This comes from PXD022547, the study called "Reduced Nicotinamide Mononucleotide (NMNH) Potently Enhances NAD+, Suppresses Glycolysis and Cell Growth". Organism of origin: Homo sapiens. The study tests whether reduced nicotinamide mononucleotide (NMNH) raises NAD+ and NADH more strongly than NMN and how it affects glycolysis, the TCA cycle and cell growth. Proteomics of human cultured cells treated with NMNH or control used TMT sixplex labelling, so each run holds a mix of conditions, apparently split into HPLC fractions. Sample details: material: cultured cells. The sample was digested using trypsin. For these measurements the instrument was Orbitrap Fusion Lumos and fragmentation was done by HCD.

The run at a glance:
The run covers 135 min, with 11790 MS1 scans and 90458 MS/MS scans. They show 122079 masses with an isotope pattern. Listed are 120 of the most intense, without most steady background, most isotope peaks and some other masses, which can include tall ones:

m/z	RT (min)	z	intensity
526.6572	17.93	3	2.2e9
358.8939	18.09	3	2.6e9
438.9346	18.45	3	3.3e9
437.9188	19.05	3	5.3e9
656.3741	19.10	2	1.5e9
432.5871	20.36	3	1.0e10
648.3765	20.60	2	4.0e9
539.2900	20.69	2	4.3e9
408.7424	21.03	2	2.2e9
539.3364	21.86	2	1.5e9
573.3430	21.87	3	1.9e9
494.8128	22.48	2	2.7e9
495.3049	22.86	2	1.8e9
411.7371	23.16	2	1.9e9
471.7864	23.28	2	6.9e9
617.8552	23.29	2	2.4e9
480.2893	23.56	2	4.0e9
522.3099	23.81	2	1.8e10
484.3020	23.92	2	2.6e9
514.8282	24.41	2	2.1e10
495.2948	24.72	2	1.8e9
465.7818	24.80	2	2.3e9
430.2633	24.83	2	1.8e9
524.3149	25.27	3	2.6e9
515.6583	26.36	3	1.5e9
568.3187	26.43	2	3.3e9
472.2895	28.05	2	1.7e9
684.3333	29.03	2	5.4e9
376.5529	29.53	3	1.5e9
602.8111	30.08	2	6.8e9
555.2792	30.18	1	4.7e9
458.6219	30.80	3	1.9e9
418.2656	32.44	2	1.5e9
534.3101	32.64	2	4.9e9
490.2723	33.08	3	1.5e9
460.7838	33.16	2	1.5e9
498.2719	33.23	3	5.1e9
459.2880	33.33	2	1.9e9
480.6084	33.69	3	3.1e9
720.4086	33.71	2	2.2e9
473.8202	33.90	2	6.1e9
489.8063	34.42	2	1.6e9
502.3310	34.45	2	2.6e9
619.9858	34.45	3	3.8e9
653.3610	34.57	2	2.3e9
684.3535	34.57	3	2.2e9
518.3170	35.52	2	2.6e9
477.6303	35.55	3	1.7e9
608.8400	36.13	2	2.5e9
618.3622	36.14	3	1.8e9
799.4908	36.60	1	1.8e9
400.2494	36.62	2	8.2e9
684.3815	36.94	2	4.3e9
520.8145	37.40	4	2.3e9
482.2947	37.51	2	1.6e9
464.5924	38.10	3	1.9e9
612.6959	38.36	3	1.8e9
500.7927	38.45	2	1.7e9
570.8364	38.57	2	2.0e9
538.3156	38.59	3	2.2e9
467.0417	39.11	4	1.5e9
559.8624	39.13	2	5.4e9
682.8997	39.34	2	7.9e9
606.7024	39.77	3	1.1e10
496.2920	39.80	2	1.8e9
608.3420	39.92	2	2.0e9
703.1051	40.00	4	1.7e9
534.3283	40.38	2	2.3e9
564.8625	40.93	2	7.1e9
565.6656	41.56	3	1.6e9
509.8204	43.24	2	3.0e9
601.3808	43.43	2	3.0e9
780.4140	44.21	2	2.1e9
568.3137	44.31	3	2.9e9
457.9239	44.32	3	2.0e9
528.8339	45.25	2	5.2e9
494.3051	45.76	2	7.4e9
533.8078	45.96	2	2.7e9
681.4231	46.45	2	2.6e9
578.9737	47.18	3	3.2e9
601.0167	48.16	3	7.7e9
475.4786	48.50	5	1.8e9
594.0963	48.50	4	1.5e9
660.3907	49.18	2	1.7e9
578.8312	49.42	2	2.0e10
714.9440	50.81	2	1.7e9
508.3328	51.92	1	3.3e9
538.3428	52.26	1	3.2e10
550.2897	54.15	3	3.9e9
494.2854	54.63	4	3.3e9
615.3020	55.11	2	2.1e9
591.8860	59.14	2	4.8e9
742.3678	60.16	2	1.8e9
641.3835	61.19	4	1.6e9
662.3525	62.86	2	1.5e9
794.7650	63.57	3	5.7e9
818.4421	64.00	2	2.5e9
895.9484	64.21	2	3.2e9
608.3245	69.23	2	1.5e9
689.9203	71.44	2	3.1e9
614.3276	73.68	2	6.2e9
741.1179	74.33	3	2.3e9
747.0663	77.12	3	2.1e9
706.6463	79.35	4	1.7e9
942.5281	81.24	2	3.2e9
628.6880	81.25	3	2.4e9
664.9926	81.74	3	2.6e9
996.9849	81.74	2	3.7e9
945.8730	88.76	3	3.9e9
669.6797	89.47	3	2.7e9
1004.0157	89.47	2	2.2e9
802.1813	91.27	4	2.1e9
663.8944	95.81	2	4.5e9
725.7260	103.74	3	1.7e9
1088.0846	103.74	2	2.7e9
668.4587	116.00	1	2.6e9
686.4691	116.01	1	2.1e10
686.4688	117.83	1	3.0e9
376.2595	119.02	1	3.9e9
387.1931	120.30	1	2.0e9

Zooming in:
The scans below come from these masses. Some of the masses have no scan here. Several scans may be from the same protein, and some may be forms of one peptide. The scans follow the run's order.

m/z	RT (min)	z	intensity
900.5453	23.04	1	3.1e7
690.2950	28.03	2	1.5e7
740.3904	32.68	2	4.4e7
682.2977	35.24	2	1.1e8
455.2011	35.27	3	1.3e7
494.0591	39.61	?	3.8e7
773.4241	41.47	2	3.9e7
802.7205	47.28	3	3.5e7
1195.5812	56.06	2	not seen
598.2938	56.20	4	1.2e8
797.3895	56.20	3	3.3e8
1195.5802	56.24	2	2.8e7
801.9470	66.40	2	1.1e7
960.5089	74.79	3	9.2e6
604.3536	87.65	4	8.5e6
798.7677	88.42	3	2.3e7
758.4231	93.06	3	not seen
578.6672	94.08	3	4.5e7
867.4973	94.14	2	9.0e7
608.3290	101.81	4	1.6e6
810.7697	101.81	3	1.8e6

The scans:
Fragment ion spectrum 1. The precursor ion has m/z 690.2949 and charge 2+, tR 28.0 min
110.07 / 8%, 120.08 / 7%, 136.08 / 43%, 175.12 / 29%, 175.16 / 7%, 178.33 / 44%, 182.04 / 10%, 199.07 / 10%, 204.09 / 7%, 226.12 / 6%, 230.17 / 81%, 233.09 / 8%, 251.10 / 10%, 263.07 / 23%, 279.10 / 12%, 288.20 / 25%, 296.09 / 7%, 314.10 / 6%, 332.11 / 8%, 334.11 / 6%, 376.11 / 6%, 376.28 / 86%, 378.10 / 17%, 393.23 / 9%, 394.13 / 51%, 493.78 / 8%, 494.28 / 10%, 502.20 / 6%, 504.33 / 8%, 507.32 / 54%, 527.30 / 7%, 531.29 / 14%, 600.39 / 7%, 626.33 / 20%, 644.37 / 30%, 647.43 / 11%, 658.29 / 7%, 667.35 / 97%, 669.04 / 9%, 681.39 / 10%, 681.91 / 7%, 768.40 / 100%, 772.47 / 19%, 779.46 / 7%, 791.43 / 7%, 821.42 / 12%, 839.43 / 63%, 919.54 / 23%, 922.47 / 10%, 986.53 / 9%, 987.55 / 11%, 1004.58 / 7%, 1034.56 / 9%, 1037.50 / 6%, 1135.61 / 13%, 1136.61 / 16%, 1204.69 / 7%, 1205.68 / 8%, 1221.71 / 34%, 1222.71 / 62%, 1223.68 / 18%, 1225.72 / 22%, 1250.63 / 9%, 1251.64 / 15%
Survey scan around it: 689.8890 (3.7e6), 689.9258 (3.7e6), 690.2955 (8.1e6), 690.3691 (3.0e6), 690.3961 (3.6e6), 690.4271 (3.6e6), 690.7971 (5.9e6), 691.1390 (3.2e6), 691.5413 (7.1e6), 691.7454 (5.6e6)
Fragment ions: 376.28: y1 | 507.32: y2 | 667.35: y3 | 768.40: y4 | 839.43: y5 | 279.10: b2 | 394.13: b3 | 821.42: y5-H2O | 922.47: y6-CH4SO | 1037.50: y7-CH4SO | 376.11: b3-H2O | 251.10: a2 | 263.07: int DM[+15.9949] | 334.11: int DM[+15.9949]A | 378.10: int DDM[+15.9949] | 136.08: imm(Y) | 230.17: cleaved tag
Assignment: YDDM[+15.9949]ATC[+57.0215]MK[+229.1629], very strong, 99%
Protein: 14-3-3 protein theta (YWHAQ, P27348)

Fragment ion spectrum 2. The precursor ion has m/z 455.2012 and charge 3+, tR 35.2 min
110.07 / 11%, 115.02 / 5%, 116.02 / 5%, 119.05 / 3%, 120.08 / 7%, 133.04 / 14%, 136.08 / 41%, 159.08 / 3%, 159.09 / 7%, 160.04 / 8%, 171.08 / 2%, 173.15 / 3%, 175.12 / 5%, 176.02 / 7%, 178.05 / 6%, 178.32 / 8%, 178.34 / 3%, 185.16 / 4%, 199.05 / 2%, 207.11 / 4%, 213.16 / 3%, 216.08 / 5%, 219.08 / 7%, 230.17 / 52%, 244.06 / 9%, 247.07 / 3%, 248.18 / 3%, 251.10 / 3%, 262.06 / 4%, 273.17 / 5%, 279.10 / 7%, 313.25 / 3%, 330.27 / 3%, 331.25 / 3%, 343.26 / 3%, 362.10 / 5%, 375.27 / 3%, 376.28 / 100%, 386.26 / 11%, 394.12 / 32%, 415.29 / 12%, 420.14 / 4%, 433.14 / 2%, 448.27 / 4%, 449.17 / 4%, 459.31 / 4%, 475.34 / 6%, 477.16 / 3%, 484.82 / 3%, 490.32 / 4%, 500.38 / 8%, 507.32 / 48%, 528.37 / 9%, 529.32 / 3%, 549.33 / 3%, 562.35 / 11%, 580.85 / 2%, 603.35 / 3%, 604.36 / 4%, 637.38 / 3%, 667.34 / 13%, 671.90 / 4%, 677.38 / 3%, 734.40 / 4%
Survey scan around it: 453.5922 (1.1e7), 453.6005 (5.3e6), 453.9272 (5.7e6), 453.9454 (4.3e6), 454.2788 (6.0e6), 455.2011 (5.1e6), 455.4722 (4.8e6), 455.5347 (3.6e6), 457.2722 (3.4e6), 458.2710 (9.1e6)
Relative to scan 1, this peptide measures about 15.99 Da lighter. The peaks in common include that scan's b2, b3, y1, y2 and y3.
Fragment ions: 376.28: y1 | 507.32: y2 | 667.34: y3 | 279.10: b2 | 394.12: b3 | 251.10: a2 | 219.08: int DM-CO | 247.07: int DM | 362.10: int DDM | 433.14: int DDMA | 133.04: imm(C(cam)) | 136.08: imm(Y) | 230.17: cleaved tag
Assignment: YDDMATC[+57.0215]MK[+229.1629], very strong, 98%
Protein: 14-3-3 protein theta (YWHAQ, P27348)

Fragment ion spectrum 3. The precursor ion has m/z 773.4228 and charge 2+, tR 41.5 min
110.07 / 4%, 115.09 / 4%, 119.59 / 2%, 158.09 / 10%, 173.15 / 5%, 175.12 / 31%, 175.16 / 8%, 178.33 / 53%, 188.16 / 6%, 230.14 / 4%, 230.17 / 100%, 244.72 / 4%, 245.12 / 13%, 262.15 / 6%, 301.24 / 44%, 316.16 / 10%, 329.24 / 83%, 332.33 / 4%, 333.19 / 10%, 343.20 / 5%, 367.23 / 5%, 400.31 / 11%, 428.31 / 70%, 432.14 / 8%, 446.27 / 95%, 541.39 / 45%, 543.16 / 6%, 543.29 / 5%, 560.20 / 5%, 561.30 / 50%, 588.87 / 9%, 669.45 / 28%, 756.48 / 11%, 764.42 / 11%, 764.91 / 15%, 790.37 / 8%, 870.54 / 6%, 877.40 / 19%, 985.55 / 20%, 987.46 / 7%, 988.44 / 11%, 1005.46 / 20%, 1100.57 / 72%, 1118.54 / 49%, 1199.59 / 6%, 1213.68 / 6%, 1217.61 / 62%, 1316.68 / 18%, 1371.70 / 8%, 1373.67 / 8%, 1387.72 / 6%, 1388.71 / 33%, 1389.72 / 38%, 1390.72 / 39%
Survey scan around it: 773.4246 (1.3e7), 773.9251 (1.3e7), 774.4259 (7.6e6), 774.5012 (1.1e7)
Fragment ions: 175.12: y1 | 262.15: y2 | 333.19: y3 | 446.27: y4 | 561.30: y5 | 790.37: y7 | 877.40: y8 | 1005.46: y9 | 1118.54: y10 | 1217.61: y11 | 329.24: b1 | 428.31: b2 | 541.39: b3 | 669.45: b4 | 756.48: b5 | 985.55: b7 | 1100.57: b8 | 158.09: y1-NH3 | 245.12: y2-NH3 | 316.16: y3-NH3 | 543.29: y5-H2O | 987.46: y9-H2O | 988.44: y9-NH3 | 1199.59: y11-H2O | 301.24: a1 | 400.31: a2 | 764.42: precursor-H2O++ | 764.91: precursor-NH3++ | 432.14: int SNDD | 230.17: cleaved tag
Assignment: [+229.1629]-VVIQSNDDIASR, very strong, 99%
Protein: Ubiquitin carboxyl-terminal hydrolase 9X (USP9X, Q93008)

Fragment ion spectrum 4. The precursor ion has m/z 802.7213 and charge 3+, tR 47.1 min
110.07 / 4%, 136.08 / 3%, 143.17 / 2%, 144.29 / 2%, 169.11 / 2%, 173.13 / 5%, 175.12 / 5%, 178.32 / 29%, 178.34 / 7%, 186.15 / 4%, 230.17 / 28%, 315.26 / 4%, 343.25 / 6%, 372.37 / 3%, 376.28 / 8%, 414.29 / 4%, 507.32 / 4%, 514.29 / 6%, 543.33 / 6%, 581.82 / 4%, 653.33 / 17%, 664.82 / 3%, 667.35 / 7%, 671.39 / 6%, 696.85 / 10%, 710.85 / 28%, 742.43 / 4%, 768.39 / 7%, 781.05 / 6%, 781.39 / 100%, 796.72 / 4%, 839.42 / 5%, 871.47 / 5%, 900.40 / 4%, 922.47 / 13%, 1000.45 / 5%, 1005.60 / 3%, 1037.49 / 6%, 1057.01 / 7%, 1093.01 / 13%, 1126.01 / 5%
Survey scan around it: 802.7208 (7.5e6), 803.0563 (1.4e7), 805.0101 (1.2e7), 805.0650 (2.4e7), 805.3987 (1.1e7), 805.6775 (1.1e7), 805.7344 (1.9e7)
Against scan 1, this peptide measures about 1026.57 Da heavier. The peaks in common include scan 1's y1, y2, y3, y4 and y5.
Fragment ions: 376.28: y1 | 507.32: y2 | 667.35: y3 | 768.39: y4 | 839.42: y5 | 343.25: b1 | 414.29: b2 | 543.33: b3 | 671.39: b4 | 742.43: b5 | 871.47: b6 | 514.29: b7++ | 653.33: b9++ | 710.85: b10++ | 922.47: y6-CH4SO | 1037.49: y7-CH4SO | 315.26: a1 | 781.39: precursor-CH4SO+++ | 796.72: precursor-H2O+++ | 136.08: imm(Y) | 230.17: cleaved tag
Assignment: [+229.1629]-LAEQAERYDDM[+15.9949]ATC[+57.0215]MK[+229.1629], very strong, 99%
Protein: 14-3-3 protein theta (YWHAQ, P27348)

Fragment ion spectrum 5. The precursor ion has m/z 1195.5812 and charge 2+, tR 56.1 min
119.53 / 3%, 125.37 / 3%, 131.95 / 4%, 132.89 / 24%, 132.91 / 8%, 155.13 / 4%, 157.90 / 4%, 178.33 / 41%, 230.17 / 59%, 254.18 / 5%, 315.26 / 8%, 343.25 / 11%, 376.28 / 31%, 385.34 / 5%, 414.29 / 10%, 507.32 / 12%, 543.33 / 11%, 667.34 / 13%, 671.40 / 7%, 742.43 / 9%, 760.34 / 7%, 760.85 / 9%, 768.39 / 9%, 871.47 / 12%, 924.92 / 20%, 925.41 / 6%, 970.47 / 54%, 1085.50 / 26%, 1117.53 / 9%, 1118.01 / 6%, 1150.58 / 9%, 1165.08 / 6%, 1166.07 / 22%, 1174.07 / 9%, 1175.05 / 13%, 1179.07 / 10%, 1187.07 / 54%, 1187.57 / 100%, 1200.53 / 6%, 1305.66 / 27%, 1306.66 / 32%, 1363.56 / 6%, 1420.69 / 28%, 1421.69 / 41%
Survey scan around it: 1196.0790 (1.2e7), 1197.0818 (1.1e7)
Compared with scan 4, this peptide measures about 15.99 Da lighter. Recurring here: scan 4's b3, b4, b5, b6, y1, y2, y3 and y4.
Fragment ions: 376.28: y1 | 507.32: y2 | 667.34: y3 | 768.39: y4 | 970.47: y6 | 1085.50: y7 | 1200.53: y8 | 760.34: y10++ | 343.25: b1 | 414.29: b2 | 543.33: b3 | 671.40: b4 | 742.43: b5 | 871.47: b6 | 1305.66: b9 | 1420.69: b10 | 315.26: a1 | 1187.07: precursor-NH3++ | 230.17: cleaved tag | 760.85: y10++ 13C | 1187.57: precursor-NH3++ 13C | 1306.66: b9 13C | 1421.69: b10 13C
Assignment: [+229.1629]-LAEQAERYDDMATC[+57.0215]MK[+229.1629], very strong, 99%
Protein: 14-3-3 protein theta (YWHAQ, P27348)

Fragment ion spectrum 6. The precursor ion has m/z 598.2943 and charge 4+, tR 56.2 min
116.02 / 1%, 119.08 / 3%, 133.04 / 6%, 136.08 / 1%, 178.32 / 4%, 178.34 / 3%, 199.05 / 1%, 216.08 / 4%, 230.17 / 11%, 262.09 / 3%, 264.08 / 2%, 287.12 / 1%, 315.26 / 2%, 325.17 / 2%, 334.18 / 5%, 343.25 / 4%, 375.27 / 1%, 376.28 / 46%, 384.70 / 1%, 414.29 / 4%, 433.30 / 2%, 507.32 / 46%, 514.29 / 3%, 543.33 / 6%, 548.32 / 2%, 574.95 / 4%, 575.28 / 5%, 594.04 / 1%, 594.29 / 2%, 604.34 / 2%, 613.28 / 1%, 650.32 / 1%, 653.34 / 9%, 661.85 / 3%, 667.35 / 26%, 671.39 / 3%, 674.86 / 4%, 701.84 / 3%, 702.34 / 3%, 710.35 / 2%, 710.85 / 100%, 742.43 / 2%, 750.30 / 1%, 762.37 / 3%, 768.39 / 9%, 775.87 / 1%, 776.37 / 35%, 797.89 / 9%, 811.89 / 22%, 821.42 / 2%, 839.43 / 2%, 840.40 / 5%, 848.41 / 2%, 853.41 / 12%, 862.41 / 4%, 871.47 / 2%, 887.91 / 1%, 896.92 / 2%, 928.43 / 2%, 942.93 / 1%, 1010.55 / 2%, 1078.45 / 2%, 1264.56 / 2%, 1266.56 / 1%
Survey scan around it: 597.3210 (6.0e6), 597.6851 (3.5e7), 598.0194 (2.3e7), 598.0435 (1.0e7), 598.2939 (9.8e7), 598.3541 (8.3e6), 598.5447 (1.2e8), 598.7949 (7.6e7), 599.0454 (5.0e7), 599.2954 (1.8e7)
The same neutral mass as scan 5, in a different charge state and at about the same time. The peaks in common include scan 5's b3, b4, b5, b6, y1, y2, y3 and y4.
Fragment ions: 376.28: y1 | 507.32: y2 | 667.35: y3 | 334.18: y3++ | 768.39: y4 | 384.70: y4++ | 839.43: y5 | 343.25: b1 | 414.29: b2 | 543.33: b3 | 671.39: b4 | 742.43: b5 | 871.47: b6 | 514.29: b7++ | 653.34: b9++ | 710.85: b10++ | 776.37: b11++ | 811.89: b12++ | 862.41: b13++ | 650.32: y3-NH3 | 821.42: y5-H2O | 1010.55: b7-NH3 | 701.84: b10-H2O++ | 702.34: b10-NH3++ | 853.41: b13-H2O++ | 315.26: a1 | 594.04: precursor-NH3++++ | 262.09: int TC[+57.0215] | 133.04: imm(C(cam)) | 136.08: imm(Y) | 230.17: cleaved tag | 594.29: precursor-NH3++++ 13C
Assignment: [+229.1629]-LAEQAERYDDMATC[+57.0215]MK[+229.1629], very strong, 99%
Protein: 14-3-3 protein theta (YWHAQ, P27348)

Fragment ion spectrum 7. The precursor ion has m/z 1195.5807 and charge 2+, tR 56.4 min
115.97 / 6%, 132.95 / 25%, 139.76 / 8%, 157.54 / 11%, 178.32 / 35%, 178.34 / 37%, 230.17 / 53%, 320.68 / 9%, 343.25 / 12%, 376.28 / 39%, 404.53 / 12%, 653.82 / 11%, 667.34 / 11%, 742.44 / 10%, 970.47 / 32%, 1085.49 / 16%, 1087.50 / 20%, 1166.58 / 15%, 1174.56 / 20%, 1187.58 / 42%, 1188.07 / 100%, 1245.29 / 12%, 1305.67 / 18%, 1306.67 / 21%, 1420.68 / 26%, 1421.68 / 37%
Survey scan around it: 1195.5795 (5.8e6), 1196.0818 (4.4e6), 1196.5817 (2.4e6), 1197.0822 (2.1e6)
The same precursor as scan 5 and at about the same time. The peaks in common include that scan's b1, b9, b10, y1, y3, y6 and y7.
Fragment ions: 376.28: y1 | 667.34: y3 | 970.47: y6 | 1085.49: y7 | 343.25: b1 | 1305.67: b9 | 1420.68: b10 | 230.17: cleaved tag | 1306.67: b9 13C | 1421.68: b10 13C
Assignment: [+229.1629]-LAEQAERYDDMATC[+57.0215]MK[+229.1629], strong, 90%
Protein: 14-3-3 protein theta (YWHAQ, P27348)

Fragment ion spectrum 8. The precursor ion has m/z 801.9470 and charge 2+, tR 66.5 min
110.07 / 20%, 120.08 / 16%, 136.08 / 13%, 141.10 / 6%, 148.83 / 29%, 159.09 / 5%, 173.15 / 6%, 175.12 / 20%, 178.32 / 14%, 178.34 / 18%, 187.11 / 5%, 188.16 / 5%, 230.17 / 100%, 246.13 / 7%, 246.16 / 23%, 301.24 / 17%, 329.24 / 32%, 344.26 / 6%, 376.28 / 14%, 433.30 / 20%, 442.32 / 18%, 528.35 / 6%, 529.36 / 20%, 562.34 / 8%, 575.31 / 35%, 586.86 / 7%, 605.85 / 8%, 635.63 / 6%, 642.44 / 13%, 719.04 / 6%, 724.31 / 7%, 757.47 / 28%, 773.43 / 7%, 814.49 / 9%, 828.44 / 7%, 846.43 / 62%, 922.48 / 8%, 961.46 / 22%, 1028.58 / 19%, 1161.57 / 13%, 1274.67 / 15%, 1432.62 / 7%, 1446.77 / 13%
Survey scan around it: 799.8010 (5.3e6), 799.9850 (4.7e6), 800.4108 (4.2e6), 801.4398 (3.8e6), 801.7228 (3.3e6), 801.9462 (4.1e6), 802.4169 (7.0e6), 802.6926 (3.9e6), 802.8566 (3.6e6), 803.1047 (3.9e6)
Fragment ions: 175.12: y1 | 246.16: y2 | 575.31: y5 | 846.43: y8 | 961.46: y9 | 1161.57: y11 | 1274.67: y12 | 329.24: b1 | 442.32: b2 | 529.36: b3 | 642.44: b4 | 757.47: b5 | 814.49: b6 | 1028.58: b8 | 301.24: a1 | 230.17: cleaved tag
Assignment: [+229.1629]-VLSIN[+0.9840]GVDVTEAR, very strong, 99%
Protein: Protein scribble homolog (SCRIB, Q14160)

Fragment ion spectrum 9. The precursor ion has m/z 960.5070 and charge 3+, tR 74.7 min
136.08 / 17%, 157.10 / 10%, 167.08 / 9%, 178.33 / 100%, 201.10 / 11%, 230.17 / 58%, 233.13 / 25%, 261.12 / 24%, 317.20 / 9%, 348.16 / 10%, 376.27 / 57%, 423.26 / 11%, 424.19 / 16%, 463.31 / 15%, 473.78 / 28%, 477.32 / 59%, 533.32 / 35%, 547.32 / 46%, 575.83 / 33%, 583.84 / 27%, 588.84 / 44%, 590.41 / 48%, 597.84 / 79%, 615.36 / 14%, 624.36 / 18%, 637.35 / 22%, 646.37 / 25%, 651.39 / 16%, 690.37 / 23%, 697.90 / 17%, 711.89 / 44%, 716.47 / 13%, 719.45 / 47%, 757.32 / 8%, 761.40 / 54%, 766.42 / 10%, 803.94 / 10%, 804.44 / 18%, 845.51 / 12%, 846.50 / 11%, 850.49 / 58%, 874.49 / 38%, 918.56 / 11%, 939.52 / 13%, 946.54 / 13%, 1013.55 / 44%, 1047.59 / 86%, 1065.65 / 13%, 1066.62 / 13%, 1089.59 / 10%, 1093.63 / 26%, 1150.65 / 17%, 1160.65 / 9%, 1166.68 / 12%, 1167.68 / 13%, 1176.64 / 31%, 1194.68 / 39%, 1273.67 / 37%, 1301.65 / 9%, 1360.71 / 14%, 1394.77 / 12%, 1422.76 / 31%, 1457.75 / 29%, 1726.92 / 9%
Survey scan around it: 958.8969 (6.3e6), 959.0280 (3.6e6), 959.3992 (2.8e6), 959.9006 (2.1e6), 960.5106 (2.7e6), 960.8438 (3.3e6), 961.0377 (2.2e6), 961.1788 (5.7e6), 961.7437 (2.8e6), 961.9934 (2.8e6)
Fragment ions: 376.27: y1 | 477.32: y2 | 590.41: y3 | 719.45: y4 | 850.49: y5 | 1013.55: y6 | 1176.64: y7 | 1273.67: y8 | 637.35: y8++ | 1360.71: y9 | 1457.75: y10 | 716.47: b2 | 845.51: b3 | 423.26: b3++ | 473.78: b4++ | 1093.63: b5 | 547.32: b5++ | 1194.68: b6 | 597.84: b6++ | 646.37: b7++ | 1422.76: b8 | 711.89: b8++ | 803.94: b10++ | 588.84: b6-H2O++ | 1166.68: a6 | 1394.77: a8 | 233.13: int PY-CO | 261.12: int PY | 348.16: int SPY | 424.19: int PYY | 136.08: imm(Y) | 230.17: cleaved tag | 804.44: b10++ 13C | 1167.68: a6 13C
Assignment: [+229.1629]-K[+229.1629]EETFTPMPSPYYMELTK[+229.1629], very strong, 99%
Protein: DNA replication complex GINS protein PSF2 (GINS2, Q9Y248)

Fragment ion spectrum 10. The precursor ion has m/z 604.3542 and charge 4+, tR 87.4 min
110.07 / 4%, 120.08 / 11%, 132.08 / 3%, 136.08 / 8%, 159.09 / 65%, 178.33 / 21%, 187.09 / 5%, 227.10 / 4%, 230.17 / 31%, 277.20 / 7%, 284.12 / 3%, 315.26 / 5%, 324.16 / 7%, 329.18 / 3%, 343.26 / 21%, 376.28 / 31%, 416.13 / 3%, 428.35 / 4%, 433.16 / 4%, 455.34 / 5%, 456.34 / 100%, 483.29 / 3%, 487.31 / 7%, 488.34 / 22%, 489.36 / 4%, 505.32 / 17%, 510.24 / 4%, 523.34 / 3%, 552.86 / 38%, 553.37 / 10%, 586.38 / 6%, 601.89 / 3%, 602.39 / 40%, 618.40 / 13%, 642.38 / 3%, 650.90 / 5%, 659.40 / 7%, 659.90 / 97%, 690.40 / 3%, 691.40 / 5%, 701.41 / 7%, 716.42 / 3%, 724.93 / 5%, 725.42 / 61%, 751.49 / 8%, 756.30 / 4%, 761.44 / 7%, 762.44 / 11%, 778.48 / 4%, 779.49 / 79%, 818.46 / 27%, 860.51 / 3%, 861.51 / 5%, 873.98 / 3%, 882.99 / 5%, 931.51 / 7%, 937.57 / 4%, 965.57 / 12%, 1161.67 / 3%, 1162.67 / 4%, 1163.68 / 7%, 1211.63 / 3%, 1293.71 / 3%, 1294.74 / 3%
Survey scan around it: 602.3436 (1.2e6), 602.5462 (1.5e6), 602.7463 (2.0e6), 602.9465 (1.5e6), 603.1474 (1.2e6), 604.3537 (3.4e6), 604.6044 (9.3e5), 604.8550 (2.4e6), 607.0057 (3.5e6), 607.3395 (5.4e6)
Fragment ions: 376.28: y1 | 505.32: y2 | 618.40: y3 | 488.34: y4++ | 552.86: y5++ | 602.39: y6++ | 659.90: y7++ | 725.42: y8++ | 818.46: y9++ | 882.99: y10++ | 931.51: y11++ | 343.26: b1 | 456.34: b2 | 779.49: b5 | 965.57: b6 | 1211.63: b8 | 487.31: y2-H2O | 650.90: y7-H2O++ | 716.42: y8-H2O++ | 873.98: y10-H2O++ | 315.26: a1 | 428.35: a2 | 751.49: a5 | 937.57: a6 | 227.10: int PE | 324.16: int PPE | 433.16: int WMD | 510.24: int PPEW | 586.38: int VEK[+229.1629] | 701.41: int DVEK[+229.1629] | 756.30: int PPEWMD | 159.09: imm(W) | 230.17: cleaved tag
Assignment: [+229.1629]-LLPPEWMDVEK[+229.1629]LEK[+229.1629], very strong, 99%
Protein: DNA replication complex GINS protein PSF2 (GINS2, Q9Y248)

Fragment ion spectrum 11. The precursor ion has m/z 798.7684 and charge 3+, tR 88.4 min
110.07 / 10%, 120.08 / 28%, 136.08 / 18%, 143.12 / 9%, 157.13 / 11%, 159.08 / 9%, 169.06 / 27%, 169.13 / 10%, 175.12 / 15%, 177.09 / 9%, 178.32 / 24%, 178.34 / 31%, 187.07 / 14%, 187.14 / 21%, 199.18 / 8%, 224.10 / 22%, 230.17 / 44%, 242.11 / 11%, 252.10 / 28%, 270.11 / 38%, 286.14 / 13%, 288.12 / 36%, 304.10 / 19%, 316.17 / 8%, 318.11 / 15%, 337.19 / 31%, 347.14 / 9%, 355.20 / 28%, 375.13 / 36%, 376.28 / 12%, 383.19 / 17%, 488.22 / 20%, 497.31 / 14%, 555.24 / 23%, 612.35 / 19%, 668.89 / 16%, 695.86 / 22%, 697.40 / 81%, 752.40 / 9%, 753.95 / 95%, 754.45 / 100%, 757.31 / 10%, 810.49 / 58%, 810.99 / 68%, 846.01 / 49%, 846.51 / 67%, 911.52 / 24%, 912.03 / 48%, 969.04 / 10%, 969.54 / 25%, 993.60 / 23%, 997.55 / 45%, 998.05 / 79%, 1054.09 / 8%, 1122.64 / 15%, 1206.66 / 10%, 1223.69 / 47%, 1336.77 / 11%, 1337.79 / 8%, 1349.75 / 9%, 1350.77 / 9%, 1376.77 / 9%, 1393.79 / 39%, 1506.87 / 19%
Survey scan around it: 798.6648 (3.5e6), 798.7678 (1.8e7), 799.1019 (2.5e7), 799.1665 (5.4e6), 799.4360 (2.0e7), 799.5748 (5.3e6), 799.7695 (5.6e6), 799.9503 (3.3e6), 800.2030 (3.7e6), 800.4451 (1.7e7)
Fragment ions: no assignments
Assignment: unidentified

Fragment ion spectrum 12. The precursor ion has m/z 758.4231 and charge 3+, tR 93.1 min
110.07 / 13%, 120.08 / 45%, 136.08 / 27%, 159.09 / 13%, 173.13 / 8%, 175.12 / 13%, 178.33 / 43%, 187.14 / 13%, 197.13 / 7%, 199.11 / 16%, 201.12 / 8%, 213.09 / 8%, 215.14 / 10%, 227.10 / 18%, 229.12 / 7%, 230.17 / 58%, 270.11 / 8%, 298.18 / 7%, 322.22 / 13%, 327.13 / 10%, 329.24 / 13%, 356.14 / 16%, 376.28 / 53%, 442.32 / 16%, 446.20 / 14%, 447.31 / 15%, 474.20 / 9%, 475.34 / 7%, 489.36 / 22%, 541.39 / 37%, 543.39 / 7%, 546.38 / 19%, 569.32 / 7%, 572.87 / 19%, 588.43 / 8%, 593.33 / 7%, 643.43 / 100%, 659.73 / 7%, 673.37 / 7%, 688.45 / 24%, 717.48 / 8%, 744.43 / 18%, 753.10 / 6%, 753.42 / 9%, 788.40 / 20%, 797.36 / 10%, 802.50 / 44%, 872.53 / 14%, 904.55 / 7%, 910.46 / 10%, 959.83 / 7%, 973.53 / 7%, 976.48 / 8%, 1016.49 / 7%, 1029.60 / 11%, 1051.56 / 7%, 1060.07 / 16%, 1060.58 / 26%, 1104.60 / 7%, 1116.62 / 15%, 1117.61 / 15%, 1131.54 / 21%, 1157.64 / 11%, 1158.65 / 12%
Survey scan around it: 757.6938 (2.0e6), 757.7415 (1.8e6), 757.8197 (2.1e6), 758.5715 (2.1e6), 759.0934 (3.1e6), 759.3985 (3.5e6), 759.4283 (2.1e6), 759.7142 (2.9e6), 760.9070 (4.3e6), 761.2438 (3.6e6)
Fragment ions: 376.28: y1 | 489.36: y2 | 546.38: y3 | 643.43: y4 | 322.22: y4++ | 904.55: y7 | 1116.62: y9 | 329.24: b1 | 442.32: b2 | 541.39: b3 | 688.45: b4 | 802.50: b5 | 1157.64: b8 | 270.11: int PDG | 327.13: int PDGG | 356.14: int PEE | 474.20: int PDGGF | 120.08: imm(F) | 230.17: cleaved tag
Assignment: [+229.1629]-VLVFNPEEPDGGFPGLK[+229.1629], very strong, 99%
Protein: Kinesin-like protein KIF18B (KIF18B, Q86Y91)

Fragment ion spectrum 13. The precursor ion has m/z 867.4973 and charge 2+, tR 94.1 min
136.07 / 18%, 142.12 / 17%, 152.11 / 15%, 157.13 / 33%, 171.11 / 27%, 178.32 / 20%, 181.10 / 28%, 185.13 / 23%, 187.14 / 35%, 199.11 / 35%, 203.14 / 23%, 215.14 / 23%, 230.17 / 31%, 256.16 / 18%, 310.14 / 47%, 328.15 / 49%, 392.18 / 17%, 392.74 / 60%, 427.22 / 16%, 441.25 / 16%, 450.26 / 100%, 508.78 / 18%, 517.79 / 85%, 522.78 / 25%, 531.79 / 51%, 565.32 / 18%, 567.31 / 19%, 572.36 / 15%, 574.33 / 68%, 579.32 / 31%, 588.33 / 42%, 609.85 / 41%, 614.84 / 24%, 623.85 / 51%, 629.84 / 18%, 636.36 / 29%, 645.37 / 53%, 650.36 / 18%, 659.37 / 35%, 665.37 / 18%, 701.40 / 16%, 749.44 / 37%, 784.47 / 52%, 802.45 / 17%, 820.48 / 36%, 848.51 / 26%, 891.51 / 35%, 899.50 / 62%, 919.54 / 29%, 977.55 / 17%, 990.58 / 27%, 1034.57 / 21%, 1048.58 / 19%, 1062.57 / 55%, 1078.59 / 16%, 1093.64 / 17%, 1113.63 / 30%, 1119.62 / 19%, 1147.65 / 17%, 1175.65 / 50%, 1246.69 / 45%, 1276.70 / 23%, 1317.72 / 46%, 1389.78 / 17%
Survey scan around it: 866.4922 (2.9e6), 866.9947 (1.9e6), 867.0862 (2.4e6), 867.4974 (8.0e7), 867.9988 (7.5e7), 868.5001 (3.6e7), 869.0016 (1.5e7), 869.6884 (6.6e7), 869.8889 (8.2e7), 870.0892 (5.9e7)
Fragment ions: 203.14: y2 | 1093.64: y8 | 215.14: b2 | 1113.63: b8 | 1276.70: b9 | 1389.78: b10 | 185.13: y2-H2O | 256.16: y3-H2O | 629.84: b9-H2O++ | 187.14: a2 | 136.07: imm(Y) | 230.17: cleaved tag
Assignment: LTPTEVK[+229.1629]DYLAAIA, moderate, 80%
Protein: Proteasome subunit alpha type-2 (PSMA2, P25787), if the peptide is right

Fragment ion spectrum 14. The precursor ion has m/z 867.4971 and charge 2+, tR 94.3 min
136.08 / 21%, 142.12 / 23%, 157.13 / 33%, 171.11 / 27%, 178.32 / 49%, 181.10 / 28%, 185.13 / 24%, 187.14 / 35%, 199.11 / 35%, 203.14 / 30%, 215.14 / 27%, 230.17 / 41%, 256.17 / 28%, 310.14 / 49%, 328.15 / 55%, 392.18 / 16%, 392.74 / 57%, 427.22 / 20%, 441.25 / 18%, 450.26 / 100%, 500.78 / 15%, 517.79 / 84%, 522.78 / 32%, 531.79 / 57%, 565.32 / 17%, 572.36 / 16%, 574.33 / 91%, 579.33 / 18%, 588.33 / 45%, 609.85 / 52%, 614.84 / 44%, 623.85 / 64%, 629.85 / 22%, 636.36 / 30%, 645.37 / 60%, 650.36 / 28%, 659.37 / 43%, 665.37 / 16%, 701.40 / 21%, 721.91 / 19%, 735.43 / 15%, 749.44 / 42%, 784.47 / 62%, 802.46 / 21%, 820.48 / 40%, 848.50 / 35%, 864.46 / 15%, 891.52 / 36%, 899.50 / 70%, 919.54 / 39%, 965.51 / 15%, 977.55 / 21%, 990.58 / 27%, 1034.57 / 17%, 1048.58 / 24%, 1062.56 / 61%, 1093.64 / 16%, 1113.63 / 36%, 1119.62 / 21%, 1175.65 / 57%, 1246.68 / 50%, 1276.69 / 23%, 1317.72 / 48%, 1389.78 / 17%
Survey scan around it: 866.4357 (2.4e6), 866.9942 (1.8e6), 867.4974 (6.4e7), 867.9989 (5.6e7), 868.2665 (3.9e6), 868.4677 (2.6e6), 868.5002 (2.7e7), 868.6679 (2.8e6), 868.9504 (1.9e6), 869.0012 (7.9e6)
Fragment ions: 203.14: y2 | 1093.64: y8 | 215.14: b2 | 1113.63: b8 | 1276.69: b9 | 1389.78: b10 | 185.13: y2-H2O | 256.17: y3-H2O | 629.85: b9-H2O++ | 721.91: b11-H2O++ | 187.14: a2 | 136.08: imm(Y) | 230.17: cleaved tag
Assignment: LTPTEVK[+229.1629]DYLAAIA, strong, 85%
Protein: Proteasome subunit alpha type-2 (PSMA2, P25787)

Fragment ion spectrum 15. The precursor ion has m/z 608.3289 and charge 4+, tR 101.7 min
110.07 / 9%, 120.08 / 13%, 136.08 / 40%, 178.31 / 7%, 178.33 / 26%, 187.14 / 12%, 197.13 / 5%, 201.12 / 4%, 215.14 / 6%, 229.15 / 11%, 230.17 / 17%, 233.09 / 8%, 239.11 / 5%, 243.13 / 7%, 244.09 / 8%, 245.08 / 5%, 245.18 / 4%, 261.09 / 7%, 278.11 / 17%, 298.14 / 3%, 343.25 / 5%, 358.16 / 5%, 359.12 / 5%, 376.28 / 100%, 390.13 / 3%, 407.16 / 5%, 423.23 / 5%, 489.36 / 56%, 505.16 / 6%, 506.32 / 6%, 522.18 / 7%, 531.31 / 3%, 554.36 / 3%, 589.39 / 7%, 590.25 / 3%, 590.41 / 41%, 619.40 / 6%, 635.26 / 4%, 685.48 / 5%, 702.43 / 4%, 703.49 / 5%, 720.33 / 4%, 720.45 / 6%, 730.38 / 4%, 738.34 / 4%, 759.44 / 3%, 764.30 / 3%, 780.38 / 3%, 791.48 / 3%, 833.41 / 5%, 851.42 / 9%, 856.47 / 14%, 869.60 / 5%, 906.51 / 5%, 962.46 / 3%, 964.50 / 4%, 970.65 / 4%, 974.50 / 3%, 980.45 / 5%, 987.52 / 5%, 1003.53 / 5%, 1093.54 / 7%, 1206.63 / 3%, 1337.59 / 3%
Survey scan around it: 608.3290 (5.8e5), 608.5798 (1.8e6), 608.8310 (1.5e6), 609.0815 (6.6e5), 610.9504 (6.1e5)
Fragment ions: 376.28: y1 | 489.36: y2 | 245.18: y2++ | 590.41: y3 | 703.49: y4 | 278.11: b2 | 407.16: b3 | 522.18: b4 | 635.26: b5 | 685.48: y4-H2O | 869.60: y6-H2O | 970.65: y7-H2O | 554.36: y8-H2O++ | 261.09: b2-NH3 | 390.13: b3-NH3 | 505.16: b4-NH3 | 187.14: int LT-CO | 197.13: int LT-H2O | 215.14: int LT | 239.11: int HT | 243.13: int LE | 244.09: int NE | 245.08: int ED | 358.16: int EDL | 359.12: int NED | 423.23: int AIHT | 110.07: imm(H) | 136.08: imm(Y) | 230.17: cleaved tag
Assignment: YNEDLELEDAIHTAILTLK[+229.1629], very strong, 99%
Protein: Proteasome subunit alpha type-2 (PSMA2, P25787)

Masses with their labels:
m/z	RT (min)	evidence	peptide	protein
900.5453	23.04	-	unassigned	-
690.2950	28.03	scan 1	YDDM[+15.9949]ATC[+57.0215]MK[+229.1629]	YWHAQ
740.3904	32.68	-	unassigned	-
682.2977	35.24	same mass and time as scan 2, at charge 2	YDDMATC[+57.0215]MK[+229.1629]	YWHAQ
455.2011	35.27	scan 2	YDDMATC[+57.0215]MK[+229.1629]	YWHAQ
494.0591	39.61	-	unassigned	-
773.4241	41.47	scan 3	[+229.1629]-VVIQSNDDIASR	USP9X
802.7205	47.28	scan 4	[+229.1629]-LAEQAERYDDM[+15.9949]ATC[+57.0215]MK[+229.1629]	YWHAQ
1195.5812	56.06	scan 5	[+229.1629]-LAEQAERYDDMATC[+57.0215]MK[+229.1629]	YWHAQ
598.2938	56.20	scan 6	[+229.1629]-LAEQAERYDDMATC[+57.0215]MK[+229.1629]	YWHAQ
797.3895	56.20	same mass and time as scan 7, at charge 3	[+229.1629]-LAEQAERYDDMATC[+57.0215]MK[+229.1629]	YWHAQ
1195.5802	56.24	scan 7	[+229.1629]-LAEQAERYDDMATC[+57.0215]MK[+229.1629]	YWHAQ
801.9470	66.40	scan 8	[+229.1629]-VLSIN[+0.9840]GVDVTEAR	SCRIB
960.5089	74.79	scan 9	[+229.1629]-K[+229.1629]EETFTPMPSPYYMELTK[+229.1629]	GINS2
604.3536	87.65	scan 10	[+229.1629]-LLPPEWMDVEK[+229.1629]LEK[+229.1629]	GINS2
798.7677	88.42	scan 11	unassigned	-
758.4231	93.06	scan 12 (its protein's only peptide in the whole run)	[+229.1629]-VLVFNPEEPDGGFPGLK[+229.1629]	KIF18B (rests on one peptide)
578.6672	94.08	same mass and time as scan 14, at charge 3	LTPTEVK[+229.1629]DYLAAIA	PSMA2
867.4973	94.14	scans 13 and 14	LTPTEVK[+229.1629]DYLAAIA	PSMA2
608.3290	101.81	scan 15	YNEDLELEDAIHTAILTLK[+229.1629]	PSMA2
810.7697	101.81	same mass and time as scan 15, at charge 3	YNEDLELEDAIHTAILTLK[+229.1629]	PSMA2

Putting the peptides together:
- Scans 1, 2, 4, 5, 6 and 7: 2 peptides of 14-3-3 protein theta (YWHAQ, P27348). These scans cover residues 12-27 of its 245 residues.
- Scans 9 and 10: 2 peptides of DNA replication complex GINS protein PSF2 (GINS2, Q9Y248). These scans cover residues 60-73 and 80-97 of its 185 residues.
- Scans 14 and 15: 2 peptides of Proteasome subunit alpha type-2 (PSMA2, P25787). These scans cover residues 178-196 and 221-234 of its 234 residues. Scan 13 may belong here too.